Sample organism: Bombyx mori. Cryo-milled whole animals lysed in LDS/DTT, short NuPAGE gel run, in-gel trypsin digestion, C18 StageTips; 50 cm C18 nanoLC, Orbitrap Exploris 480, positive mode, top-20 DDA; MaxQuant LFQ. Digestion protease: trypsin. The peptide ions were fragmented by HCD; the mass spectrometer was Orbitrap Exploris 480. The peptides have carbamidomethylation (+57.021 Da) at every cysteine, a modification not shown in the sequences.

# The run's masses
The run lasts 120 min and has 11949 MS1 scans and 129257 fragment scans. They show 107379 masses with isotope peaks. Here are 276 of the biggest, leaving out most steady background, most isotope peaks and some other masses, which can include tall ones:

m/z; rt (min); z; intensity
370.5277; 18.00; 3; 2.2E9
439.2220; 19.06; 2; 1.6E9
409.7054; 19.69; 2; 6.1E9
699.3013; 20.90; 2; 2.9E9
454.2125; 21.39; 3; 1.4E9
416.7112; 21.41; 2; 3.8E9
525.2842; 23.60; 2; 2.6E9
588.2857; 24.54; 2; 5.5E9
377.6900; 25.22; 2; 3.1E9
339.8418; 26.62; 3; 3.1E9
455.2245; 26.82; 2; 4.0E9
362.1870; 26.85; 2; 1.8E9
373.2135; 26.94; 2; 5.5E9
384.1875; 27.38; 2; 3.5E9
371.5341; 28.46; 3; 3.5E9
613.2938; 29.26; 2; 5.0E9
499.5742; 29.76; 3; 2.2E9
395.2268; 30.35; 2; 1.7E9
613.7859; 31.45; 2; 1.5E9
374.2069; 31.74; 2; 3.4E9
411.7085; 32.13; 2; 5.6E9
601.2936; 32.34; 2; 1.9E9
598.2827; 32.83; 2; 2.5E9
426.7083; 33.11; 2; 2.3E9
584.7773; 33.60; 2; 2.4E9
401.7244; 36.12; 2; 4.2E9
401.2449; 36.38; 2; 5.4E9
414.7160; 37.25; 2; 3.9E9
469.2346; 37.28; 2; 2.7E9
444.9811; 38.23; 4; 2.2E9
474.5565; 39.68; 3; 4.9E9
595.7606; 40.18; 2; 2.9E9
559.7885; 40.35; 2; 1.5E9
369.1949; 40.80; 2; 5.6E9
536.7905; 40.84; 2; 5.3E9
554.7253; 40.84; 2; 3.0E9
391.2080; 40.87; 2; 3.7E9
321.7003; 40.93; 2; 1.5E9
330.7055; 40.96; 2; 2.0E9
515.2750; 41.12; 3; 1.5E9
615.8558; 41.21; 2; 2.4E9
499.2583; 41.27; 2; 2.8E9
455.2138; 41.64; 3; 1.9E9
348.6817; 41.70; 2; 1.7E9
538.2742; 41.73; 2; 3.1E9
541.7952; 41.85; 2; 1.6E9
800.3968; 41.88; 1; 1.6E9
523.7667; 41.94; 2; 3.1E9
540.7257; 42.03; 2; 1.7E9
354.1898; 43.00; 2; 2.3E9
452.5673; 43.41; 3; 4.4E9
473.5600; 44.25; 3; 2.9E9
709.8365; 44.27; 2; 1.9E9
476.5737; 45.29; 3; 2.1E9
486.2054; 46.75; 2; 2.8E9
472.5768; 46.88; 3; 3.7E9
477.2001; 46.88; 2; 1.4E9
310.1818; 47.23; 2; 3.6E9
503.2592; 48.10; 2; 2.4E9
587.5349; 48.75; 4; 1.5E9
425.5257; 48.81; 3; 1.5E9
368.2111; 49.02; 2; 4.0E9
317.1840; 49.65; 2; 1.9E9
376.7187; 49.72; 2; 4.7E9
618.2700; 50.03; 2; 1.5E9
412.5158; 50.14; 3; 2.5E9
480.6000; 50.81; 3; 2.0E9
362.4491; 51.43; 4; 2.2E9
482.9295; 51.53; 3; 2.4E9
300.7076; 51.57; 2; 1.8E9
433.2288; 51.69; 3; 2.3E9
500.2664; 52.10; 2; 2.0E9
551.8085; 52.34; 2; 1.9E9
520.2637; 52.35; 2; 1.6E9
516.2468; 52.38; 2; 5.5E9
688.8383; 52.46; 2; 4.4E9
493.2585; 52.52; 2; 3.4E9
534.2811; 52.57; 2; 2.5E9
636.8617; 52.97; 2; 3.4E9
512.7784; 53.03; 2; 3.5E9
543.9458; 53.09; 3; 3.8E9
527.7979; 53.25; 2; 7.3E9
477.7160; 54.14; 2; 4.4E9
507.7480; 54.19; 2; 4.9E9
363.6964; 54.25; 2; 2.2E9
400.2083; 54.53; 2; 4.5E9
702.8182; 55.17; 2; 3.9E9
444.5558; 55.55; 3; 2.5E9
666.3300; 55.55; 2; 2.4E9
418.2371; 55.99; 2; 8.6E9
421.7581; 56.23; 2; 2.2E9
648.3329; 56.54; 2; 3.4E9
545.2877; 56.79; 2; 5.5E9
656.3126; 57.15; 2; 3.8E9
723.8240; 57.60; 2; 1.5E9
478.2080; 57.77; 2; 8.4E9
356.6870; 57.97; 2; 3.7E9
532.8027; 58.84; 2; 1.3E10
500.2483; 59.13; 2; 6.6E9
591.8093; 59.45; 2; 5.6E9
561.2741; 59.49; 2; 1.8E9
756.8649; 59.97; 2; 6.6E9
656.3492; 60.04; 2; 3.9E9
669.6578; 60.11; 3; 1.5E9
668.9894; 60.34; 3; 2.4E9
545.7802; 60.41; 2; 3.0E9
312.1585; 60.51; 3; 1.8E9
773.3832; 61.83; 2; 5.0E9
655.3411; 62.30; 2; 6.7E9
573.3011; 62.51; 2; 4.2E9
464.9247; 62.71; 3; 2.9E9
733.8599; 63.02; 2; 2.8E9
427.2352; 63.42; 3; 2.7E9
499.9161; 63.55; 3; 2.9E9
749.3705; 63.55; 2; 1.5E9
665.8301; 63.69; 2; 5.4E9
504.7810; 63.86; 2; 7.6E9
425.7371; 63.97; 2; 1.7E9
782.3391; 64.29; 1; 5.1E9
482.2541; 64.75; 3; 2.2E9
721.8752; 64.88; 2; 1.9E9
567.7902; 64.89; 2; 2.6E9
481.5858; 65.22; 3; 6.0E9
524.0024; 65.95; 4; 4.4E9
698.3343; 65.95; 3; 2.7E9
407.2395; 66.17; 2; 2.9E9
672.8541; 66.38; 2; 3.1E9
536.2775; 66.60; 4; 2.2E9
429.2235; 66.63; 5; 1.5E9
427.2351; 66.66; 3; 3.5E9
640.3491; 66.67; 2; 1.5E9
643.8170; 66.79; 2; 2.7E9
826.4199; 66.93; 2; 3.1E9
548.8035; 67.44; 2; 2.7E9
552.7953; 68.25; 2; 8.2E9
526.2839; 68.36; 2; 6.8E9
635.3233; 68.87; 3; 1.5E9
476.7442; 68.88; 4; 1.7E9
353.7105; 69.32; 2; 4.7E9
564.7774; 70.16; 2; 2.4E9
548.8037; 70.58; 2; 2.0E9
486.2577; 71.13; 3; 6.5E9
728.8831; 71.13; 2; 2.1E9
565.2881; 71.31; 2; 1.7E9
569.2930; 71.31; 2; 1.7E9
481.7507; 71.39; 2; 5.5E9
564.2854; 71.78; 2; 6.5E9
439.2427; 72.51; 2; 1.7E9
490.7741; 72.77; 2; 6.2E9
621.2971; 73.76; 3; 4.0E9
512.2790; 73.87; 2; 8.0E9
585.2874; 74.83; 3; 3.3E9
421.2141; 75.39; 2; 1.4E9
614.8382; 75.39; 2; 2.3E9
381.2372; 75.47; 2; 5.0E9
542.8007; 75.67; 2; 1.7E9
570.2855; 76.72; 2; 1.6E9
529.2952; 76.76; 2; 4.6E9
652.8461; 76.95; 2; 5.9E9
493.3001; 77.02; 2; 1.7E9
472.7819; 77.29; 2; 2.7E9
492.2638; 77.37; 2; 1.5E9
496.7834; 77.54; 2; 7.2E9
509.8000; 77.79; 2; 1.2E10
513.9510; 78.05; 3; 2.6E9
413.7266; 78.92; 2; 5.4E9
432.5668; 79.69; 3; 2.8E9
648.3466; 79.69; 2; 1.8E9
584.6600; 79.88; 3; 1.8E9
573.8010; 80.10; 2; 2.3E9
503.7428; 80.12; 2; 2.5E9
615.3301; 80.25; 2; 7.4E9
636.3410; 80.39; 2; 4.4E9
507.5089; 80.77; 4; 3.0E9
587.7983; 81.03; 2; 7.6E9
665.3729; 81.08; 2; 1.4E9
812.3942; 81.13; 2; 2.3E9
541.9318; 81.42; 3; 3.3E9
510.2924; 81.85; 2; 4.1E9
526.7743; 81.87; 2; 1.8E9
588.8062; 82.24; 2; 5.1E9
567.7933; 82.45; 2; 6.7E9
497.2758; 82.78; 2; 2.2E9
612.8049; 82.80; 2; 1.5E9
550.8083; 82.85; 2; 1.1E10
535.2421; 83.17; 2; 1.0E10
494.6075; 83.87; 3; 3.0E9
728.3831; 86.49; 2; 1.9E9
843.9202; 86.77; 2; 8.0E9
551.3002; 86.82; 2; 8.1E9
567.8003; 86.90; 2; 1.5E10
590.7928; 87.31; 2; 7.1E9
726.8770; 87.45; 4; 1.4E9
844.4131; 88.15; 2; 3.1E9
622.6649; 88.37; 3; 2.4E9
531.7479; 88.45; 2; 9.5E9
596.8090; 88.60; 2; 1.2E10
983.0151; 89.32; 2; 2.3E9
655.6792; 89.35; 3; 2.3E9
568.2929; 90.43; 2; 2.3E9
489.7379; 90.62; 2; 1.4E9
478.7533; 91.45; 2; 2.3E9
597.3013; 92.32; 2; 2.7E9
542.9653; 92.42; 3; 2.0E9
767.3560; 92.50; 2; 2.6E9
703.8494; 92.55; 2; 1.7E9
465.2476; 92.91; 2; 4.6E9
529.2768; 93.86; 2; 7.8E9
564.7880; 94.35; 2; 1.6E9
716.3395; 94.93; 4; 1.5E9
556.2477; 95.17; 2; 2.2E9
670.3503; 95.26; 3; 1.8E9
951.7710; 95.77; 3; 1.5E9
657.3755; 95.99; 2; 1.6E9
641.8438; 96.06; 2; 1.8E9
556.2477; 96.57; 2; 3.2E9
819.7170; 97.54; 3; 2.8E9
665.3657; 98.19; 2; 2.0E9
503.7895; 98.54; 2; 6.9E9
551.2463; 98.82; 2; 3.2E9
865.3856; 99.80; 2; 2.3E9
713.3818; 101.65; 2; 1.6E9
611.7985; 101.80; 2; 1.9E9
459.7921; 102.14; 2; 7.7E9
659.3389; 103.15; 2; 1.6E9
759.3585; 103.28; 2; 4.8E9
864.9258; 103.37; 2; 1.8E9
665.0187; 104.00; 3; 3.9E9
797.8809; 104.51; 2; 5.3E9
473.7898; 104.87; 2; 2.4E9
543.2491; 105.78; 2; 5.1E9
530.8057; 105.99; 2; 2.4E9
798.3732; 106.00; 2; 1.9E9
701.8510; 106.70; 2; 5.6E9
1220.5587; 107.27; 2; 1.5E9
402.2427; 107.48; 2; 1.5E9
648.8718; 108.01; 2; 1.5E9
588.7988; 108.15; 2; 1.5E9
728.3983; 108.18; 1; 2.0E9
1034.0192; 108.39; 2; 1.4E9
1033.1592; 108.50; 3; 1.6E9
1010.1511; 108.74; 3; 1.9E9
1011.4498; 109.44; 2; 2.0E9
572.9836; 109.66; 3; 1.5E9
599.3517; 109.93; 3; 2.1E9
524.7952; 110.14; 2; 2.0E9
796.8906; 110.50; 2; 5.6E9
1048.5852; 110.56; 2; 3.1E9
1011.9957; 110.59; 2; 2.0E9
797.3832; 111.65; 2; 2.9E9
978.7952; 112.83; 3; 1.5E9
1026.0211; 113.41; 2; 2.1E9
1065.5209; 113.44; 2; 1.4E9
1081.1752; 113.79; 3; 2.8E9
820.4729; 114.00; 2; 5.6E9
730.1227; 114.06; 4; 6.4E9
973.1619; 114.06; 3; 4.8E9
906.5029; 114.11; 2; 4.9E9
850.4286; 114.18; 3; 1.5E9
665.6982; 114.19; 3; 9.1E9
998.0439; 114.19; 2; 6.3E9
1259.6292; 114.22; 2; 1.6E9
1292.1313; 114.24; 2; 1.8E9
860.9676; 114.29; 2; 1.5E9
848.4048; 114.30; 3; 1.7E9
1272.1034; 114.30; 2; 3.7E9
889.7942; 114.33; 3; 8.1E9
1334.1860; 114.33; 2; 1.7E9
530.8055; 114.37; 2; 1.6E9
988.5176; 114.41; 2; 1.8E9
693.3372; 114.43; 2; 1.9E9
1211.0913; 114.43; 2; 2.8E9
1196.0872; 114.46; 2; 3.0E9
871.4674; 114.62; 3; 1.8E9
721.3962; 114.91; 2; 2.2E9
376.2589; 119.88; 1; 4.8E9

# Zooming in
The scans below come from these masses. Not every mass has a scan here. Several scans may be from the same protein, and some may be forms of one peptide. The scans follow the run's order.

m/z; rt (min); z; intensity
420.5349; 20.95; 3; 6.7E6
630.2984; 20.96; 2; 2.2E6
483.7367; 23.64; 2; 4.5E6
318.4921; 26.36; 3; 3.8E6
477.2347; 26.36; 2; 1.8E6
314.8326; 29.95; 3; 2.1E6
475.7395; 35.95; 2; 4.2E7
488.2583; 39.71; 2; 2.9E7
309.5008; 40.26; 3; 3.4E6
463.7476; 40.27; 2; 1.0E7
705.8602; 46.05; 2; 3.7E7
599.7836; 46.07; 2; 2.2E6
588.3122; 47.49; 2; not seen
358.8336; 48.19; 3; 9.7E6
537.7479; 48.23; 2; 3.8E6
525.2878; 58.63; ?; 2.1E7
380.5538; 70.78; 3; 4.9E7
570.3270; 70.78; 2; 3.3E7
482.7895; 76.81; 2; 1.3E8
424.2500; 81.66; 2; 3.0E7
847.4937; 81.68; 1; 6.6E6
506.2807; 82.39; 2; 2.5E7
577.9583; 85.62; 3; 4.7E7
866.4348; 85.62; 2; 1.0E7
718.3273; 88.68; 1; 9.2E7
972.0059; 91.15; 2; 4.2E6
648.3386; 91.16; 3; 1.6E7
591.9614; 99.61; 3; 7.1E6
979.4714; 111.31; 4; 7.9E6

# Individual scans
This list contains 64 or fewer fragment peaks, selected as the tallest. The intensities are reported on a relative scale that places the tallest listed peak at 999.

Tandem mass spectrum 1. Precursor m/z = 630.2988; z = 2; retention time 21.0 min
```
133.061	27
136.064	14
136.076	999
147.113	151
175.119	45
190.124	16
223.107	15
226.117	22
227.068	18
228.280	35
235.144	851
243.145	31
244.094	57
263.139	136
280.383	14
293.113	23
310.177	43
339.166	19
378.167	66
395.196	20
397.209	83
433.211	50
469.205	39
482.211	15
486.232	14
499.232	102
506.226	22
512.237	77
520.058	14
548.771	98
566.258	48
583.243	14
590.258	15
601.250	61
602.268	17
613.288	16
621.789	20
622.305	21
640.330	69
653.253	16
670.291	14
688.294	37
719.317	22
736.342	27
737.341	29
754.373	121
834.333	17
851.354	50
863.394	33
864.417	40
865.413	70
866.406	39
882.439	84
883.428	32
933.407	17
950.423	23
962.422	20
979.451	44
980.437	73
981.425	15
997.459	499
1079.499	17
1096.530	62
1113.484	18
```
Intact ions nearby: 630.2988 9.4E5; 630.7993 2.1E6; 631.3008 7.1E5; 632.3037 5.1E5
Match: YVDQNKDSYK
Probability correct: 99%
Annotated peaks:
136.076 → immonium Y
235.144 → a2
997.459 → y8
147.113 → y1
263.139 → b2
754.373 → y6
499.232 → y8++
548.771 → y9++
882.439 → y7
397.209 → y3
512.237 → y4
980.437 → y8-NH3
865.413 → y7-NH3
640.330 → y5
378.167 → b3
1096.530 → y9
244.094 → int(DQ)
433.211 → y7-NH3++
979.451 → y8-H2O
310.177 → y2
864.417 → y7-H2O
863.394 → b7
243.145 → int(NK)
737.341 → y6-NH3
950.423 → b8
506.226 → b4
621.789 → precursor-NH3++
1113.484 → b9
1079.499 → y9-NH3
486.232 → int(DQNK)

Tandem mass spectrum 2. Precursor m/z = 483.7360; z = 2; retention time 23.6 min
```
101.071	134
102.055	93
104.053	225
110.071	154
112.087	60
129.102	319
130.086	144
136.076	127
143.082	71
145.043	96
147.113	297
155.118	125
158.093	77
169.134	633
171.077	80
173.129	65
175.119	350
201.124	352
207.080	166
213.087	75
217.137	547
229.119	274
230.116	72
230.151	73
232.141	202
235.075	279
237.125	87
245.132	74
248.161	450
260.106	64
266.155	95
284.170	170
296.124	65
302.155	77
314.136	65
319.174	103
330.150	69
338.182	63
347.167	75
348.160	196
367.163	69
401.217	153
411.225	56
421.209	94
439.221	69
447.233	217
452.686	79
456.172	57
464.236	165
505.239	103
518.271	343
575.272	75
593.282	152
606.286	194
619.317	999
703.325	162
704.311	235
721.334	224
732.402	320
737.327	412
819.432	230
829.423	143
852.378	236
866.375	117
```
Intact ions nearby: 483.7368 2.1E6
Match: M[+15.9949]SITAQSGR
Probability correct: 99%
Annotated peaks:
619.317 → y6
175.119 → y1
518.271 → y5
732.402 → y7
235.075 → b2
819.432 → y8
104.053 → immonium M
447.233 → y4
232.141 → y2
348.160 → b3
207.080 → a2
401.217 → y8-H2O++
101.071 → immonium Q
319.174 → y3
171.077 → b2-CH4SO
158.093 → y1-NH3
330.150 → b3-H2O
112.087 → immonium R-NH3
Probable second peptide in the scan: IMQETDTK/2 at m/z 483.23, with y1 147.113, b2 245.132, y2 248.161, y4 464.236, y5 593.282, y6 721.334, y7 852.378

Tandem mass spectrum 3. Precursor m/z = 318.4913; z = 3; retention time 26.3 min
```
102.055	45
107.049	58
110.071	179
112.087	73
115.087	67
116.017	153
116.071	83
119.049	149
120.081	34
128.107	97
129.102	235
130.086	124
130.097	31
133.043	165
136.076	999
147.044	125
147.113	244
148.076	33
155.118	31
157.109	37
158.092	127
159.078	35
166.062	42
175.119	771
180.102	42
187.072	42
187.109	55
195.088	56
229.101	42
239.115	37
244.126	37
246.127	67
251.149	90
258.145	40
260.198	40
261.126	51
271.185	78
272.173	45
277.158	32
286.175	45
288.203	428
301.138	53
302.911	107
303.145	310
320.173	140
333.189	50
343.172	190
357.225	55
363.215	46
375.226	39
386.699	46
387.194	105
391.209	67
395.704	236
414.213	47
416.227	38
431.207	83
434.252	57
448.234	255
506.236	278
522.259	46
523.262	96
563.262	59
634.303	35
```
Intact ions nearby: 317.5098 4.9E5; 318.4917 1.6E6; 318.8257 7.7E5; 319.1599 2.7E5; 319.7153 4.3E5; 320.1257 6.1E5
Match: YRADCIR
Probability correct: 99%
Annotated peaks:
136.076 → immonium Y
175.119 → y1
288.203 → y2
303.145 → b2-NH3
506.236 → b4
448.234 → y3
395.704 → y6++
343.172 → int(RAD)
133.043 → immonium C(cam)
320.173 → b2
158.092 → y1-NH3
387.194 → y6-NH3++
431.207 → y3-NH3
112.087 → immonium R-NH3
391.209 → b3
563.262 → y4
363.215 → a3
386.699 → y6-H2O++
187.072 → int(AD)
157.109 → y1-H2O
634.303 → y5
159.078 → int(AD-CO)

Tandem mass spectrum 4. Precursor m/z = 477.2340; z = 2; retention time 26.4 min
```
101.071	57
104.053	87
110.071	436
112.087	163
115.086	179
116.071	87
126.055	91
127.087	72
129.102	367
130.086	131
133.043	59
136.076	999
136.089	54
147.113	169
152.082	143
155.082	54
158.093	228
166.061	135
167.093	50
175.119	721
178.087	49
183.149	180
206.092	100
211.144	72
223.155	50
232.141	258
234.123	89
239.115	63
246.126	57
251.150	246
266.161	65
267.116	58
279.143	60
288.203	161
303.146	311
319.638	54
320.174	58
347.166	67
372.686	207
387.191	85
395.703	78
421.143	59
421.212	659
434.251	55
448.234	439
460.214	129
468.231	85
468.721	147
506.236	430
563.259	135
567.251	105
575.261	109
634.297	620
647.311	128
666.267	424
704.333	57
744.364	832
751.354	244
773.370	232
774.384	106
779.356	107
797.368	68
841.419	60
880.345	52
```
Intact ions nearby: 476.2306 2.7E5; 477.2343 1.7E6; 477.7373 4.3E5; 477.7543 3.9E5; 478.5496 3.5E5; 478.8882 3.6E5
The same neutral mass as scan 3, in a different charge state and at about the same time. Recurring here: that scan's b2, b4, y1, y2, y3, y4, y5 and y6++.
Match: YRADCIR
Probability correct: 99%
Annotated peaks:
136.076 → immonium Y
175.119 → y1
634.297 → y5
448.234 → y3
506.236 → b4
666.267 → b5
303.146 → b2-NH3
751.354 → a6
773.370 → y6-NH3
158.093 → y1-NH3
112.087 → immonium R-NH3
288.203 → y2
468.721 → precursor-NH3++
563.259 → y4
779.356 → b6
468.231 → precursor-H2O++
387.191 → y6-NH3++
395.703 → y6++
133.043 → immonium C(cam)
320.174 → b2

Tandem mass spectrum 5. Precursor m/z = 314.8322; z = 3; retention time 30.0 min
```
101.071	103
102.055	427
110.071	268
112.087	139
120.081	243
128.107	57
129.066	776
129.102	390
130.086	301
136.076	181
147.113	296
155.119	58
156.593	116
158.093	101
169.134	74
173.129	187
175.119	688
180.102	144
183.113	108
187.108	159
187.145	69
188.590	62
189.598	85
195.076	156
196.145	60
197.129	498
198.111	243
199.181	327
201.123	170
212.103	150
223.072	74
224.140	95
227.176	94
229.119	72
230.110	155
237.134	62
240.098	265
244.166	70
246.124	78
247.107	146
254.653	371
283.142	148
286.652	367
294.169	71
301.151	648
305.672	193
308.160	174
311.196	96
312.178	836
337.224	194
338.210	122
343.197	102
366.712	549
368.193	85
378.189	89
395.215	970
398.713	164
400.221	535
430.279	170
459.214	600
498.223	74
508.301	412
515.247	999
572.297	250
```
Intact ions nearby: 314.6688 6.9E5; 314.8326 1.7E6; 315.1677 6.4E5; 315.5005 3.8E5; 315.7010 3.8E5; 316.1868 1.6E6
Match: EQLLM[+15.9949]HR
Probability correct: 99%
Annotated peaks:
395.215 → y3-CH4SO
312.178 → y2
175.119 → y1
459.214 → y3
102.055 → a1
508.301 → y4-CH4SO
254.653 → y4-CH4SO++
286.652 → y4++
110.071 → immonium H
240.098 → b2-H2O
572.297 → y4
198.111 → y3-CH4SO++
398.713 → y6-NH3++
230.110 → y3++
112.087 → immonium R-NH3
156.593 → y2++
101.071 → immonium Q
343.197 → y5++
158.093 → y1-NH3
311.196 → y5-CH4SO++
294.169 → y2-H2O

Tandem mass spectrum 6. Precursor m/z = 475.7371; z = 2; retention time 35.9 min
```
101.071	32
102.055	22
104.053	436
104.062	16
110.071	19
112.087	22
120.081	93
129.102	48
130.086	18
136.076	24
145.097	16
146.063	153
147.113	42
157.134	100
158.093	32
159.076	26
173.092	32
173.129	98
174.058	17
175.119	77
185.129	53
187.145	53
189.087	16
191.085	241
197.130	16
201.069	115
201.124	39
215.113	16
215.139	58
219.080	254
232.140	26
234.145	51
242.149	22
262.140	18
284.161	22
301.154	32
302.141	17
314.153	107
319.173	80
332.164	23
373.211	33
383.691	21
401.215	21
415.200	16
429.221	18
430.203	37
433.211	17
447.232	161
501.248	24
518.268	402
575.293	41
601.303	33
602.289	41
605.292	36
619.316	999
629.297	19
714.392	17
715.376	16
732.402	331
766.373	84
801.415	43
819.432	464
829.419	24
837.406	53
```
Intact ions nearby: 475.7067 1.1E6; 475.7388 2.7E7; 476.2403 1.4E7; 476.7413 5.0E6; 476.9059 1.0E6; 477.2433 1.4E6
Against scan 2, the neutral mass is about 16.00 Da lighter. The peaks in common include scan 2's y1, y2, y3, y4, y5, y6, y7 and y8. Moved by the same mass: that scan's b2 to 219.080, b3 to 332.164.
Match: MSITAQSGR
Probability correct: 90%
Annotated peaks:
619.316 → y6
819.432 → y8
104.053 → immonium M
518.268 → y5
732.402 → y7
219.080 → b2
191.085 → a2
447.232 → y4
201.069 → b2-H2O
314.153 → b3-H2O
173.129 → int(SI-CO)
319.173 → y3
175.119 → y1
215.139 → int(IT)
187.145 → int(IT-CO)
801.415 → y8-H2O
602.289 → y6-NH3
201.124 → int(SI)
430.203 → y4-NH3
601.303 → y6-H2O
373.211 → int(SITA)
158.093 → y1-NH3
301.154 → y6-H2O++
101.071 → immonium Q
173.092 → int(TA)
232.140 → y2
332.164 → b3
112.087 → immonium R-NH3
401.215 → y8-H2O++
429.221 → y4-H2O
433.211 → b4
714.392 → y7-H2O
197.130 → int(IT-H2O)
715.376 → y7-NH3
415.200 → b4-H2O
145.097 → int(TA-CO)
215.113 → y2-NH3

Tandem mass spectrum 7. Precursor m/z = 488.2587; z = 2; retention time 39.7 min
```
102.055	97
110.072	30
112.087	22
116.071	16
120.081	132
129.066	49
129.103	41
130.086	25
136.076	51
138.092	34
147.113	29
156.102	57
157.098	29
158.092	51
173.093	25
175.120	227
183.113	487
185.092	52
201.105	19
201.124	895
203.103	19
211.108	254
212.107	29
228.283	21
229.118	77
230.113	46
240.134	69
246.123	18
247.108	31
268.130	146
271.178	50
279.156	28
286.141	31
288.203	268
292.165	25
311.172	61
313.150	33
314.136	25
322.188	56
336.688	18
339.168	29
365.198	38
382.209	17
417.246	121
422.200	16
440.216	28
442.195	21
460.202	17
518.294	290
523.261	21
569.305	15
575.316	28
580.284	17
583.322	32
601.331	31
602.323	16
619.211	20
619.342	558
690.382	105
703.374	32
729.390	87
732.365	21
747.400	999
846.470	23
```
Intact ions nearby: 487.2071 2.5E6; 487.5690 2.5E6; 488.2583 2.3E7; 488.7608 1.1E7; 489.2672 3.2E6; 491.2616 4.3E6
Match: EVGATTELR
Probability correct: 99%
Annotated peaks:
747.400 → y7
201.124 → a2
619.342 → y5
518.294 → y4
288.203 → y2
211.108 → b2-H2O
175.120 → y1
268.130 → b3-H2O
417.246 → y3
690.382 → y6
102.055 → a1
729.390 → y7-H2O
229.118 → b2
185.092 → int(TT-H2O)
158.092 → y1-NH3
271.178 → y2-NH3
129.066 → int(GA)
230.113 → int(GAT)
129.103 → int(VG-CO)
365.198 → y7-H2O++
601.331 → y5-H2O
286.141 → b3
157.098 → int(VG)
339.168 → b4-H2O
440.216 → b5-H2O
173.093 → int(AT)
846.470 → y8
112.087 → immonium R-NH3
203.103 → int(TT)
336.688 → y6-H2O++

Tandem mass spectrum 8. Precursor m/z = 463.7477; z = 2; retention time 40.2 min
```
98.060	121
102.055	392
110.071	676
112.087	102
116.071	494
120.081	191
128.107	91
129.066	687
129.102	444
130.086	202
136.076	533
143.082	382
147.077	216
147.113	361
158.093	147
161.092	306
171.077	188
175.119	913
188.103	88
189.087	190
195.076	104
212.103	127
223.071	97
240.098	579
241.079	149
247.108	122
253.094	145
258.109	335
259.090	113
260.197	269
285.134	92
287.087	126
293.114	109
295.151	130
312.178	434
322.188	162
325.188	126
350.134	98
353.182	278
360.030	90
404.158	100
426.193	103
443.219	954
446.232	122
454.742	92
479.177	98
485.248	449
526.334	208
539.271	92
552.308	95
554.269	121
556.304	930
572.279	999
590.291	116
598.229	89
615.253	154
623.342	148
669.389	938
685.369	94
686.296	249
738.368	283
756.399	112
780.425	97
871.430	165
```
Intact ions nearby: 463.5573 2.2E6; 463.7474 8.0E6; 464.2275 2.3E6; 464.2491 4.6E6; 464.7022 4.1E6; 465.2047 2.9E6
Compared with scan 5, the neutral mass is about 15.99 Da lighter. Recurring here: scan 5's y1 and y2. Moved by the same mass: that scan's y3 to 443.219, y4 to 556.304.
Match: EQLLMHR
Probability correct: 99%
Annotated peaks:
443.219 → y3
669.389 → y5
556.304 → y4
175.119 → y1
110.071 → immonium H
240.098 → b2-H2O
312.178 → y2
102.055 → a1
258.109 → b2
353.182 → b3-H2O
241.079 → b2-NH3
158.093 → y1-NH3
295.151 → y2-NH3
426.193 → y3-NH3
112.087 → immonium R-NH3
780.425 → y6-NH3
454.742 → precursor-H2O++

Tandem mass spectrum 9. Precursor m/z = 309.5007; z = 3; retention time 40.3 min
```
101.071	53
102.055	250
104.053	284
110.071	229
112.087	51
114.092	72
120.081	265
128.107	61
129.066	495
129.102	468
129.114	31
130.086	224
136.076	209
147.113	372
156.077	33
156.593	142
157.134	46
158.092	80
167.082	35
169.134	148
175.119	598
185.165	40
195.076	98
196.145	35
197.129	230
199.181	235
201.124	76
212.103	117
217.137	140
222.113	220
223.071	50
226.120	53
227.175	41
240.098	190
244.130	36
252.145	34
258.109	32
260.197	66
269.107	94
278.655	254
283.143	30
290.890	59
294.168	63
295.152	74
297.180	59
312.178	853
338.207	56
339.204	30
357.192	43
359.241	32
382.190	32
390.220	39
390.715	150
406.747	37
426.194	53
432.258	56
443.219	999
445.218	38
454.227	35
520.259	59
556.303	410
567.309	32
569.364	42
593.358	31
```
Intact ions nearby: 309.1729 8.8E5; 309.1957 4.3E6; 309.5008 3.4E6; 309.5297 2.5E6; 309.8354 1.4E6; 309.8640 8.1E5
The same neutral mass as scan 8, in a different charge state and at about the same time. Recurring here: that scan's b2, y1, y2, y3 and y4.
Match: EQLLMHR
Probability correct: 99%
Annotated peaks:
443.219 → y3
312.178 → y2
175.119 → y1
556.303 → y4
104.053 → immonium M
278.655 → y4++
102.055 → a1
199.181 → int(LL-CO)
110.071 → immonium H
222.113 → y3++
240.098 → b2-H2O
390.715 → y6-NH3++
156.593 → y2++
269.107 → int(MH)
158.092 → y1-NH3
295.152 → y2-NH3
294.168 → y2-H2O
101.071 → immonium Q
426.194 → y3-NH3
112.087 → immonium R-NH3
227.175 → int(LL)
382.190 → int(LMH)
258.109 → b2
129.114 → immonium R

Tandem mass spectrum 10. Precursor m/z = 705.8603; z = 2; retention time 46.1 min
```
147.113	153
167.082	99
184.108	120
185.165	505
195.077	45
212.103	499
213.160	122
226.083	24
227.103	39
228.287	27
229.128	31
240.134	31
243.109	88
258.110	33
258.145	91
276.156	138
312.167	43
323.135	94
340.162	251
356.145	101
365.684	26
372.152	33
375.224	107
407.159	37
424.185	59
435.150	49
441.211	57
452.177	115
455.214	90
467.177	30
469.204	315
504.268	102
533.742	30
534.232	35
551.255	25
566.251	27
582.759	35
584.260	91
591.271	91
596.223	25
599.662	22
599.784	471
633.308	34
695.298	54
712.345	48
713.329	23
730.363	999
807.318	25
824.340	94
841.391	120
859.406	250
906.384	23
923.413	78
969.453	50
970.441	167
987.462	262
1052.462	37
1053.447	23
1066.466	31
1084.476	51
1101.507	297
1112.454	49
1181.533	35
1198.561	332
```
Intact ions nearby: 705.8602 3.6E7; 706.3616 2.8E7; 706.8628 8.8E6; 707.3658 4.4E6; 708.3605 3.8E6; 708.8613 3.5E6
Match: LVPNQEPEEVEK
Probability correct: 99%
Annotated peaks:
730.363 → y6
185.165 → a2
212.103 → int(PN)
599.784 → y10++
1198.561 → y10
469.204 → int(PNQE)
1101.507 → y9
987.462 → y8
340.162 → int(PNQ)
859.406 → y7
970.441 → y8-NH3
147.113 → y1
276.156 → y2
213.160 → b2
184.108 → int(PN-CO)
841.391 → y7-H2O
375.224 → y3
504.268 → y4
356.145 → int(EPE)
258.145 → y2-H2O
584.260 → int(PEEVE)
591.271 → y10-NH3++
455.214 → int(PEEV)
243.109 → int(NQ)
695.298 → int(PNQEPE)
1084.476 → y9-NH3
969.453 → y8-H2O
712.345 → y6-H2O
227.103 → int(EP)
1181.533 → y10-NH3
633.308 → y5
372.152 → int(NQE)
258.110 → int(QE)
365.684 → y6++
551.255 → y9++

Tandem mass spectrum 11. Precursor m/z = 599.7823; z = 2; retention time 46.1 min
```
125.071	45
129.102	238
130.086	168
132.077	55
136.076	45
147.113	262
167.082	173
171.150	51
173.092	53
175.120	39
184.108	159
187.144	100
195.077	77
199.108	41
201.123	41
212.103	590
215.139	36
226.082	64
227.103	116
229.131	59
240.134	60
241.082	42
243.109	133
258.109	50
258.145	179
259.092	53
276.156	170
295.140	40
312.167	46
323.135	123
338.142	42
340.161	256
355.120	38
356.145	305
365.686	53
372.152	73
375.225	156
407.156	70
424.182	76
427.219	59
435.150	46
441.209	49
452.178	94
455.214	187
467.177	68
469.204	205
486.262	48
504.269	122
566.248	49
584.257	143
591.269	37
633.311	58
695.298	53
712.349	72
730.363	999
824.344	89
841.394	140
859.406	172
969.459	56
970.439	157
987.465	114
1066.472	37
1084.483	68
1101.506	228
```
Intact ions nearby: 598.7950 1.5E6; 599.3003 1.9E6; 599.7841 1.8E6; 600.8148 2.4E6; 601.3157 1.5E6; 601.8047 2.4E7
Against scan 10, the neutral mass is about 212.16 Da lighter. The two peak together, so the shorter may have broken off the longer in the ion source. Shared peaks include that scan's y3, y4, y5, y6, y6++, y7, y8 and y9.
Match: PNQEPEEVEK
Probability correct: 99%
Annotated peaks:
730.363 → y6
212.103 → b2
356.145 → int(EPE)
147.113 → y1
340.161 → b3
129.102 → y1-H2O
1101.506 → y9
469.204 → b4
455.214 → int(PEEV)
258.145 → y2-H2O
859.406 → y7
276.156 → y2
130.086 → y1-NH3
184.108 → a2
970.439 → y8-NH3
375.225 → y3
584.257 → int(PEEVE)
841.394 → y7-H2O
243.109 → int(NQ)
323.135 → b3-NH3
504.269 → y4
227.103 → int(EP)
987.465 → y8
452.178 → b4-NH3
824.344 → b7
195.077 → b2-NH3
372.152 → int(NQE)
712.349 → y6-H2O
1084.483 → y9-NH3
633.311 → y5
969.459 → y8-H2O
259.092 → int(EE)
365.686 → y6++
695.298 → b6
258.109 → int(QE)
441.209 → a4
312.167 → a3
241.082 → int(EE-H2O)
199.108 → int(EP-CO)
591.269 → precursor-NH3++

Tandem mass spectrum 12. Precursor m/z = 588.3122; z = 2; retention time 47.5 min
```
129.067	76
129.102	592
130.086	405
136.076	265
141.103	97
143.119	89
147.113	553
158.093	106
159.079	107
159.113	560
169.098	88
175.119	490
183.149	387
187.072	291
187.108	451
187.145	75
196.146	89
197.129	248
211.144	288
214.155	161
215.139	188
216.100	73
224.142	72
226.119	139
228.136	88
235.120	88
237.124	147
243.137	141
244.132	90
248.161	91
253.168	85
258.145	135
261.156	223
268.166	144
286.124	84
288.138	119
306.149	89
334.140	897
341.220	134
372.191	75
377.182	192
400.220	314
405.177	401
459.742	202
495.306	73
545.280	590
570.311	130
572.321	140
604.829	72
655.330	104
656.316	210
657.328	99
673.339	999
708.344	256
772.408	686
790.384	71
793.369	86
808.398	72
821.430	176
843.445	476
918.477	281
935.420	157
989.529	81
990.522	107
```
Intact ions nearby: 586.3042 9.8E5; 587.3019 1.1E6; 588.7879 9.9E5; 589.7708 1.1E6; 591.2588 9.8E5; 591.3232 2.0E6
Match: SVAPLTETETK
Probability correct: 99%
Annotated peaks:
129.102 → y1-H2O
159.113 → a2
147.113 → y1
187.108 → b2
130.086 → y1-NH3
918.477 → y8
708.344 → y6
459.742 → y8++
821.430 → y7
268.166 → int(VAP)
258.145 → b3
248.161 → y2
169.098 → b2-H2O
989.529 → y9

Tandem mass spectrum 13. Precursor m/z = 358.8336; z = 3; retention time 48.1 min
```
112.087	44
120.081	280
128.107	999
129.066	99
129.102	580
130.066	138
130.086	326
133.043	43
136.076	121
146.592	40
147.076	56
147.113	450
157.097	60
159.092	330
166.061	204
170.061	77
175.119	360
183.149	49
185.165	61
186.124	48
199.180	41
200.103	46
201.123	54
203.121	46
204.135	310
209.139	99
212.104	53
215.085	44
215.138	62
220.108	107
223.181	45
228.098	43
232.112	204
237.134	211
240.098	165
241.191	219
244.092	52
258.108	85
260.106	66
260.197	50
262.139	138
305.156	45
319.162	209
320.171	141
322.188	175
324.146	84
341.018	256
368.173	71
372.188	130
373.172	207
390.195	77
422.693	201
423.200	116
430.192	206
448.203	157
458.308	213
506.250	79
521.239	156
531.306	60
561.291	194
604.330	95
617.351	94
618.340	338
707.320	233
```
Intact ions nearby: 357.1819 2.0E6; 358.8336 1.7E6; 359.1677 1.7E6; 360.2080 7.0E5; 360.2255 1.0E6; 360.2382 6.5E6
Match: MVHWMQDK
Probability correct: 99%
Annotated peaks:
129.102 → y1-H2O
147.113 → y1
159.092 → immonium W
130.086 → y1-NH3
707.320 → y5
373.172 → y3-NH3
422.693 → y6++
521.239 → y4
262.139 → y2
372.188 → y3-H2O
390.195 → y3
368.173 → b3
203.121 → a2

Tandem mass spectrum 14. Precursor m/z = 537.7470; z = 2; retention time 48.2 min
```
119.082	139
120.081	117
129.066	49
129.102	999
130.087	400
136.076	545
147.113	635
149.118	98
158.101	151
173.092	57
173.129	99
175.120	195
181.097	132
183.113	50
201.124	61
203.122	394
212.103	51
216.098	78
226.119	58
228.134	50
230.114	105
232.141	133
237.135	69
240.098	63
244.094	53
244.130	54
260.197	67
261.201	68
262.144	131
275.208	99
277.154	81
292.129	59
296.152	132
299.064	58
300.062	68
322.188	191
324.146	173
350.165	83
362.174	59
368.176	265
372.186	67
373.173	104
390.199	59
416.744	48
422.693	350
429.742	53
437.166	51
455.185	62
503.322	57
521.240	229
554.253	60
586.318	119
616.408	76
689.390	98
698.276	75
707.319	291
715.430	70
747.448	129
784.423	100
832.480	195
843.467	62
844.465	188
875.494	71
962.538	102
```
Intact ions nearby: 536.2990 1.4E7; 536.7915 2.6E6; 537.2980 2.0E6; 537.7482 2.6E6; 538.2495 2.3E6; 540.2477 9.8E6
Same neutral mass as scan 13, in a different charge state and at about the same time. The peaks in common include that scan's b3, y1, y2, y3, y4, y5 and y6++.
Match: MVHWMQDK
Probability correct: 99%
Annotated peaks:
129.102 → y1-H2O
147.113 → y1
130.087 → y1-NH3
203.122 → a2
422.693 → y6++
707.319 → y5
368.176 → b3
521.240 → y4
262.144 → y2
373.173 → y3-NH3
350.165 → b3-H2O
372.186 → y3-H2O
455.185 → int(HWM)
554.253 → b4
390.199 → y3
244.130 → y2-H2O

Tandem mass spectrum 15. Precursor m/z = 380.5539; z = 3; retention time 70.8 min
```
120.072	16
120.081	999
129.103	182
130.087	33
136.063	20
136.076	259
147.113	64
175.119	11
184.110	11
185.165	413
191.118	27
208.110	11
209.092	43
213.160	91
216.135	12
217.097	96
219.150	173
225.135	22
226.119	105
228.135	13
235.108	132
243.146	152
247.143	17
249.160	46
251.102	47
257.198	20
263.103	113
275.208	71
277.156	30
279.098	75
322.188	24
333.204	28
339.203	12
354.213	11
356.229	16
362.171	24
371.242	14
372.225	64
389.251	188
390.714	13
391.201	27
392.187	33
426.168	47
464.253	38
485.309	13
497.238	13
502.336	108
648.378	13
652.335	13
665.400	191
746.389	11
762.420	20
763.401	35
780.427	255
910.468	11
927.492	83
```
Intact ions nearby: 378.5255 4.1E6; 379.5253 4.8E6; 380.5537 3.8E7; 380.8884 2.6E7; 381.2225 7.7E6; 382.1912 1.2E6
Match: LVFDYINKK
Probability correct: 99%
Annotated peaks:
120.081 → immonium F
185.165 → a2
136.076 → immonium Y
780.427 → y6
665.400 → y5
389.251 → y3
129.103 → y1-H2O
219.150 → int(VF-CO)
243.146 → int(NK)
235.108 → int(FD-CO)
263.103 → int(FD)
502.336 → y4
213.160 → b2
927.492 → y7
279.098 → int(DY)
275.208 → y2
147.113 → y1
372.225 → y3-NH3
251.102 → int(DY-CO)
426.168 → int(FDY)
249.160 → int(YI-CO)
464.253 → y7++
763.401 → y6-NH3
130.087 → y1-NH3
277.156 → int(YI)
333.204 → y5++
391.201 → int(YIN)
362.171 → int(VFD)
762.420 → y6-H2O
257.198 → y2-H2O
247.143 → int(VF)
356.229 → int(INK)
371.242 → y3-H2O
485.309 → y4-NH3
228.135 → int(IN)
390.714 → y6++
648.378 → y5-NH3
910.468 → y7-NH3

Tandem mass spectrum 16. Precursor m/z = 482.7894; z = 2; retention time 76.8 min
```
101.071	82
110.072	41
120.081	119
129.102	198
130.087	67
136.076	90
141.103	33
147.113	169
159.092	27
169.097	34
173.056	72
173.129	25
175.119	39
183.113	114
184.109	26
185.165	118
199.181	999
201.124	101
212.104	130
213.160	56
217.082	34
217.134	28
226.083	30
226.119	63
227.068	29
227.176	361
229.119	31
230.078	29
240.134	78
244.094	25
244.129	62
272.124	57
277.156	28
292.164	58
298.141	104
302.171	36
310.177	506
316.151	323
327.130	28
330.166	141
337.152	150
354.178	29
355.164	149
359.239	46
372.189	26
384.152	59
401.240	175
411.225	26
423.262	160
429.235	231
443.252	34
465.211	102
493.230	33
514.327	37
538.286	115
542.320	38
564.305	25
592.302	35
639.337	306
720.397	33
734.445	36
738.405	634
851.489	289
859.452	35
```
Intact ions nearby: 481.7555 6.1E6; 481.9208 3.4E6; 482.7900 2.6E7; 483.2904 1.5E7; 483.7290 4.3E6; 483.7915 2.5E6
Match: ILVTDIYK
Probability correct: 99%
Annotated peaks:
199.181 → a2
738.405 → y6
310.177 → y2
227.176 → b2
316.151 → int(VTD)
639.337 → y5
851.489 → y7
429.235 → int(LVTD)
129.102 → y1-H2O
147.113 → y1
423.262 → y3
330.166 → int(TDI)
185.165 → int(LV-CO)
538.286 → y4
183.113 → int(VT-H2O)
298.141 → int(VTD-H2O)
201.124 → int(VT)
136.076 → immonium Y
130.087 → y1-NH3
292.164 → y2-H2O
213.160 → int(LV)
542.320 → b5
514.327 → a5
217.082 → int(TD)
493.230 → int(TDIY)
720.397 → y6-H2O
229.119 → int(DI)
277.156 → int(IY)
173.129 → int(VT-CO)

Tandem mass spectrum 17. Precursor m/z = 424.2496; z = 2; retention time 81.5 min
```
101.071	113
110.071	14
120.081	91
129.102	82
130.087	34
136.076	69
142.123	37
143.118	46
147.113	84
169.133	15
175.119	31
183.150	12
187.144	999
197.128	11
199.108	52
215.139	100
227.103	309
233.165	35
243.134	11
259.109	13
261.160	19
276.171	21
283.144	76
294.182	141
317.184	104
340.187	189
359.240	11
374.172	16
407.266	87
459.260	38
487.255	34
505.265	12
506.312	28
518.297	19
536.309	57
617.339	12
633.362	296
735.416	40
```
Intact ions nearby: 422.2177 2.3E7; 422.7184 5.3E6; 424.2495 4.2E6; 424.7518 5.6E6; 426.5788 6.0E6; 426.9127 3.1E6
Match: TLPEIFK
Probability correct: 99%
Annotated peaks:
187.144 → a2
227.103 → int(PE)
633.362 → y5
340.187 → int(LPE)
294.182 → y2
317.184 → y5++
215.139 → b2
120.081 → immonium F
407.266 → y3
147.113 → y1
129.102 → y1-H2O
536.309 → y4
199.108 → int(PE-CO)
233.165 → int(IF-CO)
487.255 → int(PEIF)
130.087 → y1-NH3
276.171 → y2-H2O
518.297 → y4-H2O
261.160 → int(IF)
197.128 → b2-H2O
243.134 → int(EI)

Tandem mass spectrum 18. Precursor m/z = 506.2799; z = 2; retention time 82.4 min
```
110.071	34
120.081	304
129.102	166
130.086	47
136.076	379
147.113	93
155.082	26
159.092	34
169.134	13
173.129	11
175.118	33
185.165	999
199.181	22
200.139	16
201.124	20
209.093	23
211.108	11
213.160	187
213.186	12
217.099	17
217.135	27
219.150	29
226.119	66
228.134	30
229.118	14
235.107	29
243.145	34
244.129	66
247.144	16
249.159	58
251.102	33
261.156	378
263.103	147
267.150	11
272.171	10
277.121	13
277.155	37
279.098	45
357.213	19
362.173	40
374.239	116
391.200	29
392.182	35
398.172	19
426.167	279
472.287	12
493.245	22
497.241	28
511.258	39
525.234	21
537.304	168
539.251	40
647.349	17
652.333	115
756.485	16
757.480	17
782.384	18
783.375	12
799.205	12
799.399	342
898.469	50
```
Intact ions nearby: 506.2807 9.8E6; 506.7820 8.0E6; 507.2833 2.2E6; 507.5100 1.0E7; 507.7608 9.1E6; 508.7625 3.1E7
Compared with scan 15, the neutral mass is about 128.09 Da lighter. Shared peaks include scan 15's b2 and y1. Shifted by that mass: scan 15's y3 to 261.156 (y2 here), y4 to 374.239 (y3 here), y5 to 537.304 (y4 here), y6 to 652.333 (y5 here), y7 to 799.399 (y6 here).
Match: LVFDYINK
Probability correct: 99%
Annotated peaks:
185.165 → a2
136.076 → immonium Y
261.156 → y2
799.399 → y6
120.081 → immonium F
426.167 → int(FDY)
213.160 → b2
537.304 → y4
129.102 → y1-H2O
263.103 → int(FD)
374.239 → y3
652.333 → y5
147.113 → y1
244.129 → y2-NH3
249.159 → int(YI-CO)
898.469 → y7
130.086 → y1-NH3
279.098 → int(DY)
362.173 → int(VFD)
539.251 → int(FDYI)
277.155 → int(YI)
392.182 → int(DYI)
243.145 → y2-H2O
251.102 → int(DY-CO)
228.134 → int(IN)
235.107 → int(FD-CO)
391.200 → y6-H2O++
219.150 → int(VF-CO)
525.234 → int(VFDY)
357.213 → y3-NH3
247.144 → int(VF)
200.139 → int(IN-CO)

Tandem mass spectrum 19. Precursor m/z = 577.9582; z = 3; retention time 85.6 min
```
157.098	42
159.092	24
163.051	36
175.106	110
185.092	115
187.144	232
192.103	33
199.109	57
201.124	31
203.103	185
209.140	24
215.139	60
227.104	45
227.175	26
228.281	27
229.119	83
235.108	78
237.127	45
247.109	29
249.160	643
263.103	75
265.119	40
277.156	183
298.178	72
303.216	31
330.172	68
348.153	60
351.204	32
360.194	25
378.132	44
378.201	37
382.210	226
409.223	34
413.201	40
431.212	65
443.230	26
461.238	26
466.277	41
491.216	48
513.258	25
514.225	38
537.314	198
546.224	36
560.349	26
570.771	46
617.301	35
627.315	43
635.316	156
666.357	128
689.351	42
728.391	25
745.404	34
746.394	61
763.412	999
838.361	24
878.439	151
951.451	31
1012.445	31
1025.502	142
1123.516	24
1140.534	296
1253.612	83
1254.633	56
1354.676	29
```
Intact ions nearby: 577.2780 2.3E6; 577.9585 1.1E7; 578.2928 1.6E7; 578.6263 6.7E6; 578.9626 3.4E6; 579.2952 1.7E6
Match: LYTTIDFDPEAYRK
Probability correct: 99%
Annotated peaks:
763.412 → y6
249.160 → a2
1140.534 → y9
187.144 → int(TI-CO)
382.210 → y6++
537.314 → y4
203.103 → int(TT)
277.156 → b2
878.439 → y7
1025.502 → y8
666.357 → y5
185.092 → int(TT-H2O)
1253.612 → y10
229.119 → int(ID)
235.108 → int(AY)
263.103 → int(DF)
431.212 → y7-NH3++
746.394 → y6-NH3
215.139 → int(TI)
199.109 → int(PE-CO)
491.216 → int(IDFD)
570.771 → y9++
227.104 → int(PE)
378.132 → int(DFD)
627.315 → y10++
689.351 → b6-H2O
466.277 → y3
265.119 → int(YT)
378.201 → b3
617.301 → int(PEAYR)
745.404 → y6-H2O
951.451 → b8-H2O
201.124 → int(ID-CO)
303.216 → y2
247.109 → int(YT-H2O)
1354.676 → y11
461.238 → b4-H2O
513.258 → y8++
360.194 → b3-H2O
1123.516 → y9-NH3

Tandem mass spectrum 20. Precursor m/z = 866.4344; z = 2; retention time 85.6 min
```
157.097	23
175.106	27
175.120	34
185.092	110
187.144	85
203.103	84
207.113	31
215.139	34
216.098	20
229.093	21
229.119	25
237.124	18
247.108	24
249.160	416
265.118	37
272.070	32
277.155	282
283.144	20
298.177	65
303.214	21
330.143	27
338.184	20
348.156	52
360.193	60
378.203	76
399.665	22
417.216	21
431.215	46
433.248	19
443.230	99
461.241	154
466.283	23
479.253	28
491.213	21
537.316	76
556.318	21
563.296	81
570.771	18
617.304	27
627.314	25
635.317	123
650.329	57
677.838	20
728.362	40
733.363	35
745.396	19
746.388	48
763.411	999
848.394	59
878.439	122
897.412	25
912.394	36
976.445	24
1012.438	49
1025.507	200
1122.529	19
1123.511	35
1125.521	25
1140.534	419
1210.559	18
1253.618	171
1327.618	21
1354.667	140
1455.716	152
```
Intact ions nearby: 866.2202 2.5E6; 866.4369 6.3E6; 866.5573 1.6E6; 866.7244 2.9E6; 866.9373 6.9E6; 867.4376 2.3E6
The same neutral mass as scan 19, in a different charge state and at about the same time. Shared peaks include that scan's y6, y7, y8, y9, y9++, y10, y10++ and y11.
Match: LYTTIDFDPEAYRK
Probability correct: 99%
Annotated peaks:
763.411 → y6
1140.534 → y9
249.160 → a2
277.155 → b2
1025.507 → y8
1253.618 → y10
461.241 → b4-H2O
1455.716 → y12
1354.667 → y11
878.439 → y7
185.092 → int(TT-H2O)
187.144 → int(TI-CO)
203.103 → int(TT)
537.316 → y4
378.203 → b3
360.193 → b3-H2O
746.388 → y6-NH3
431.215 → int(TTID)
728.362 → y12++
265.118 → int(YT)
1123.511 → y9-NH3
215.139 → int(TI)
479.253 → b4
175.106 → int(TT-CO)
617.304 → int(PEAYR)
627.314 → y10++
229.119 → int(ID)
247.108 → int(YT-H2O)
466.283 → y3
303.214 → y2
491.213 → int(IDFD)
677.838 → y11++
745.396 → y6-H2O
1122.529 → y9-H2O
237.124 → int(YT-CO)
570.771 → y9++

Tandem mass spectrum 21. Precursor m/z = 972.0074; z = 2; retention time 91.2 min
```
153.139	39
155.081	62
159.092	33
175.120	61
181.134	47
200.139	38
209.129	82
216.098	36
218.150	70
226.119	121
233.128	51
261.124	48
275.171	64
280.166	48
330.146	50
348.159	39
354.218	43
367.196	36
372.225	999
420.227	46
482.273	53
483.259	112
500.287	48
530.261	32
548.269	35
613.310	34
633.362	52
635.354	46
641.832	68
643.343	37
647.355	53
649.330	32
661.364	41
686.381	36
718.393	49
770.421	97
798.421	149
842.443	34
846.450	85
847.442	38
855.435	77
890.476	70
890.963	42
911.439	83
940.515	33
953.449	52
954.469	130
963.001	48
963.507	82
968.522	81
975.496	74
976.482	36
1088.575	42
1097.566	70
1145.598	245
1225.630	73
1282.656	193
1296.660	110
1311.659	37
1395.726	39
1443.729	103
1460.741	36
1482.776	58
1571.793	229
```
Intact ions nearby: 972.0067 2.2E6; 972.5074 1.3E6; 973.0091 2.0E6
Match: YPSLSLHGIEGAAFQPGAK
Probability correct: 99%
Annotated peaks:
372.225 → y4
1145.598 → y12
1571.793 → b15
1282.656 → y13
798.421 → b7
226.119 → int(QP)
483.259 → y5-NH3
1296.660 → b13
1443.729 → b14
770.421 → a7
846.450 → y9
963.507 → precursor-NH3++
968.522 → b9
855.435 → b8
975.496 → y10
1225.630 → b12
1097.566 → b10
890.476 → y18++
218.150 → y2
641.832 → y13++
275.171 → y3
155.081 → int(PG)
1482.776 → y15
647.355 → y6
633.362 → a6
233.128 → a2
330.146 → b3-H2O
718.393 → y7
500.287 → y5
963.001 → precursor-H2O++
261.124 → b2
635.354 → int(PSLSLH)
1088.575 → y11
661.364 → b6
348.159 → b3
1395.726 → y14
200.139 → y2-H2O
643.343 → b6-H2O
548.269 → b5
613.310 → b12++
530.261 → b5-H2O

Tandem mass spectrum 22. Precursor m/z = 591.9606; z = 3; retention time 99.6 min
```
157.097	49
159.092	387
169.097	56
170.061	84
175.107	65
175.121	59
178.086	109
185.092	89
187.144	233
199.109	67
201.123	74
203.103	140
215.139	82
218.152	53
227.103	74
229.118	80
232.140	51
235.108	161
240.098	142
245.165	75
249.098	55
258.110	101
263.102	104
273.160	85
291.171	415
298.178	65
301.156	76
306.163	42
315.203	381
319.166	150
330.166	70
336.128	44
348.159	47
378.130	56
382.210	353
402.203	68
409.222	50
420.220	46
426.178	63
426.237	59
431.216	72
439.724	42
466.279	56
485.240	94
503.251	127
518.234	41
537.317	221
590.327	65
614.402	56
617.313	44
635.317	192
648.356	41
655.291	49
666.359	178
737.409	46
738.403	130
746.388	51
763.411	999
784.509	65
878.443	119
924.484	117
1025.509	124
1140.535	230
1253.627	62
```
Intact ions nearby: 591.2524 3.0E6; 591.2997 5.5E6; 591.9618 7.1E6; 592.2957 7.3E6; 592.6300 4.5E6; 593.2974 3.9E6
Compared with scan 20, the neutral mass is about 42.01 Da heavier. Recurring here: scan 20's y3, y4, y6, y7, y8, y9 and y10. Shifted by that mass: scan 20's b2 to 319.166, b3 to 420.220.
Match: [+42.0106]-LYTTIDFDPEAYRK
Probability correct: 85%
Alternatives: something unlisted (prob. 15%)
Annotated peaks:
763.411 → y6
291.171 → a2
382.210 → y6++
187.144 → int(TI-CO)
1140.535 → y9
537.317 → y4
666.359 → y5
235.108 → int(AY)
319.166 → b2
203.103 → int(TT)
503.251 → b4-H2O
1025.509 → y8
878.443 → y7
263.102 → int(DF)
185.092 → int(TT-H2O)
215.139 → int(TI)
229.118 → int(ID)
301.156 → b2-H2O
227.103 → int(PE)
201.123 → int(ID-CO)
431.216 → int(TTID)
330.166 → int(TID)
402.203 → b3-H2O
199.109 → int(PE-CO)
175.107 → int(TT-CO)
1253.627 → y10
378.130 → int(DFD)
466.279 → y3
746.388 → y6-NH3
420.220 → b3
439.724 → y7++
648.356 → y5-H2O

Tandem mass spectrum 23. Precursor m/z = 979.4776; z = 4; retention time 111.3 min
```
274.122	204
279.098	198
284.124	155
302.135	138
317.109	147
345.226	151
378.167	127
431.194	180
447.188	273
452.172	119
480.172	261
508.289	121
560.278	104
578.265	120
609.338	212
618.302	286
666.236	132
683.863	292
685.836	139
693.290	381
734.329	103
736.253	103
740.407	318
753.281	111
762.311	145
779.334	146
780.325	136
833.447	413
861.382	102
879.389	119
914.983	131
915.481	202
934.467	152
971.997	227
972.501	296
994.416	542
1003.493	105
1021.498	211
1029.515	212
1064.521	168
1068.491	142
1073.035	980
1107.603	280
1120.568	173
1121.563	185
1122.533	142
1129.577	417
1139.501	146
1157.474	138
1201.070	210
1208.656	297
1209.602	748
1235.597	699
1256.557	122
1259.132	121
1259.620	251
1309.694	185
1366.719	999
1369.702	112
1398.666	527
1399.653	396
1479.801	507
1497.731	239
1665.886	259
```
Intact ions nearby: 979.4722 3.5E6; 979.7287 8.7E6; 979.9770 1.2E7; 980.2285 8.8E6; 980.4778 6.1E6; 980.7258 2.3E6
Match: LKPEGFFDSVDYVCISDNYWLGTTKPCITYGLR
Probability correct: 99%
Annotated peaks:
1366.719 → y12
1073.035 → y18++
1209.602 → y20++
1235.597 → b11
1398.666 → b12
1479.801 → y13
1129.577 → y19++
833.447 → y14++
693.290 → int(PEGFFD)
740.407 → y13++
1208.656 → y10
972.501 → y16++ 13C
683.863 → y12++
618.302 → b11++
1107.603 → y9
480.172 → int(SDNY)
1665.886 → y14
1497.731 → b13
971.997 → y16++
1029.515 → y17++
609.338 → y5
1021.498 → b9
1201.070 → y20-NH3++
274.122 → int(CI)
915.481 → y15++ 13C
279.098 → int(DY)
1121.563 → b10 13C
1309.694 → y11
431.194 → int(PEGF)
1120.568 → b10
1064.521 → y18-NH3++
284.124 → int(PEG)
934.467 → b8
345.226 → y3
317.109 → int(SDN)
302.135 → int(DSV)
914.983 → y15++
378.167 → int(VDY)
1259.132 → y21++
508.289 → y4
578.265 → int(PEGFF)
1003.493 → b9-H2O

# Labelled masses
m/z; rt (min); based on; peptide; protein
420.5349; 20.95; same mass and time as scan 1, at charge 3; YVDQNKDSYK; Peptidase M20 dimerisation domain-containing protein (A0A8R2APB7)
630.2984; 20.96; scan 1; YVDQNKDSYK; Peptidase M20 dimerisation domain-containing protein (A0A8R2APB7)
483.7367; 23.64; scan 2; M[+15.9949]SITAQSGR; Peptidase M20 dimerisation domain-containing protein (A0A8R2APB7)
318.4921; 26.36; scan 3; YRADCIR; Peptidase M20 dimerisation domain-containing protein (A0A8R2APB7)
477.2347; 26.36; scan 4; YRADCIR; Peptidase M20 dimerisation domain-containing protein (A0A8R2APB7)
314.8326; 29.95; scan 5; EQLLM[+15.9949]HR; Peptidase M20 dimerisation domain-containing protein (A0A8R2APB7)
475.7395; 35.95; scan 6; MSITAQSGR; Peptidase M20 dimerisation domain-containing protein (A0A8R2APB7)
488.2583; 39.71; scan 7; EVGATTELR; Peptidase M20 dimerisation domain-containing protein (A0A8R2APB7)
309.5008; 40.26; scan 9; EQLLMHR; Peptidase M20 dimerisation domain-containing protein (A0A8R2APB7)
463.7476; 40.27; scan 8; EQLLMHR; Peptidase M20 dimerisation domain-containing protein (A0A8R2APB7)
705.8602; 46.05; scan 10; LVPNQEPEEVEK; Peptidase M20 dimerisation domain-containing protein (A0A8R2APB7)
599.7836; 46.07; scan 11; PNQEPEEVEK; Peptidase M20 dimerisation domain-containing protein (A0A8R2APB7)
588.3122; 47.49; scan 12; SVAPLTETETK; Peptidase M20 dimerisation domain-containing protein (A0A8R2APB7)
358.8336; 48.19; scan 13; MVHWMQDK; Peptidase M20 dimerisation domain-containing protein (A0A8R2APB7)
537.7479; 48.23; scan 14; MVHWMQDK; Peptidase M20 dimerisation domain-containing protein (A0A8R2APB7)
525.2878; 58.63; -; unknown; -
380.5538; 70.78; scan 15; LVFDYINKK; Peptidase M20 dimerisation domain-containing protein (A0A8R2APB7)
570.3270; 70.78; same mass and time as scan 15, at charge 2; LVFDYINKK; Peptidase M20 dimerisation domain-containing protein (A0A8R2APB7)
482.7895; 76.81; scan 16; ILVTDIYK; Peptidase M20 dimerisation domain-containing protein (A0A8R2APB7)
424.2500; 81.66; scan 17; TLPEIFK; Peptidase M20 dimerisation domain-containing protein (A0A8R2APB7)
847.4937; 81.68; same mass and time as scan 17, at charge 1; TLPEIFK; Peptidase M20 dimerisation domain-containing protein (A0A8R2APB7)
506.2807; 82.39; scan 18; LVFDYINK; Peptidase M20 dimerisation domain-containing protein (A0A8R2APB7)
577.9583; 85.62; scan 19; LYTTIDFDPEAYRK; Peptidase M20 dimerisation domain-containing protein (A0A8R2APB7)
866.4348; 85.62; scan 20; LYTTIDFDPEAYRK; Peptidase M20 dimerisation domain-containing protein (A0A8R2APB7)
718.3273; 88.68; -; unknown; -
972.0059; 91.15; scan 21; YPSLSLHGIEGAAFQPGAK; Peptidase M20 dimerisation domain-containing protein (A0A8R2APB7)
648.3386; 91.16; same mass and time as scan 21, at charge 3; YPSLSLHGIEGAAFQPGAK; Peptidase M20 dimerisation domain-containing protein (A0A8R2APB7)
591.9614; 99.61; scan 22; [+42.0106]-LYTTIDFDPEAYRK; Peptidase M20 dimerisation domain-containing protein (A0A8R2APB7)
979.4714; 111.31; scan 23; LKPEGFFDSVDYVCISDNYWLGTTKPCITYGLR; Peptidase M20 dimerisation domain-containing protein (A0A8R2APB7)

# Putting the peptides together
- Scans 1, 2, 3, 4, 5, 6, 7, 8, 9, 10, 11, 12, 13, 14, 15, 16, 17, 18, 19, 20, 21, 22 and 23: 16 peptides of Peptidase M20 dimerisation domain-containing protein (A0A8R2APB7). These scans cover residues 53-69, 87-101, 104-112, 230-262, 308-340, 354-360, 363-381, 396-416 and 426-434 of its 526 residues.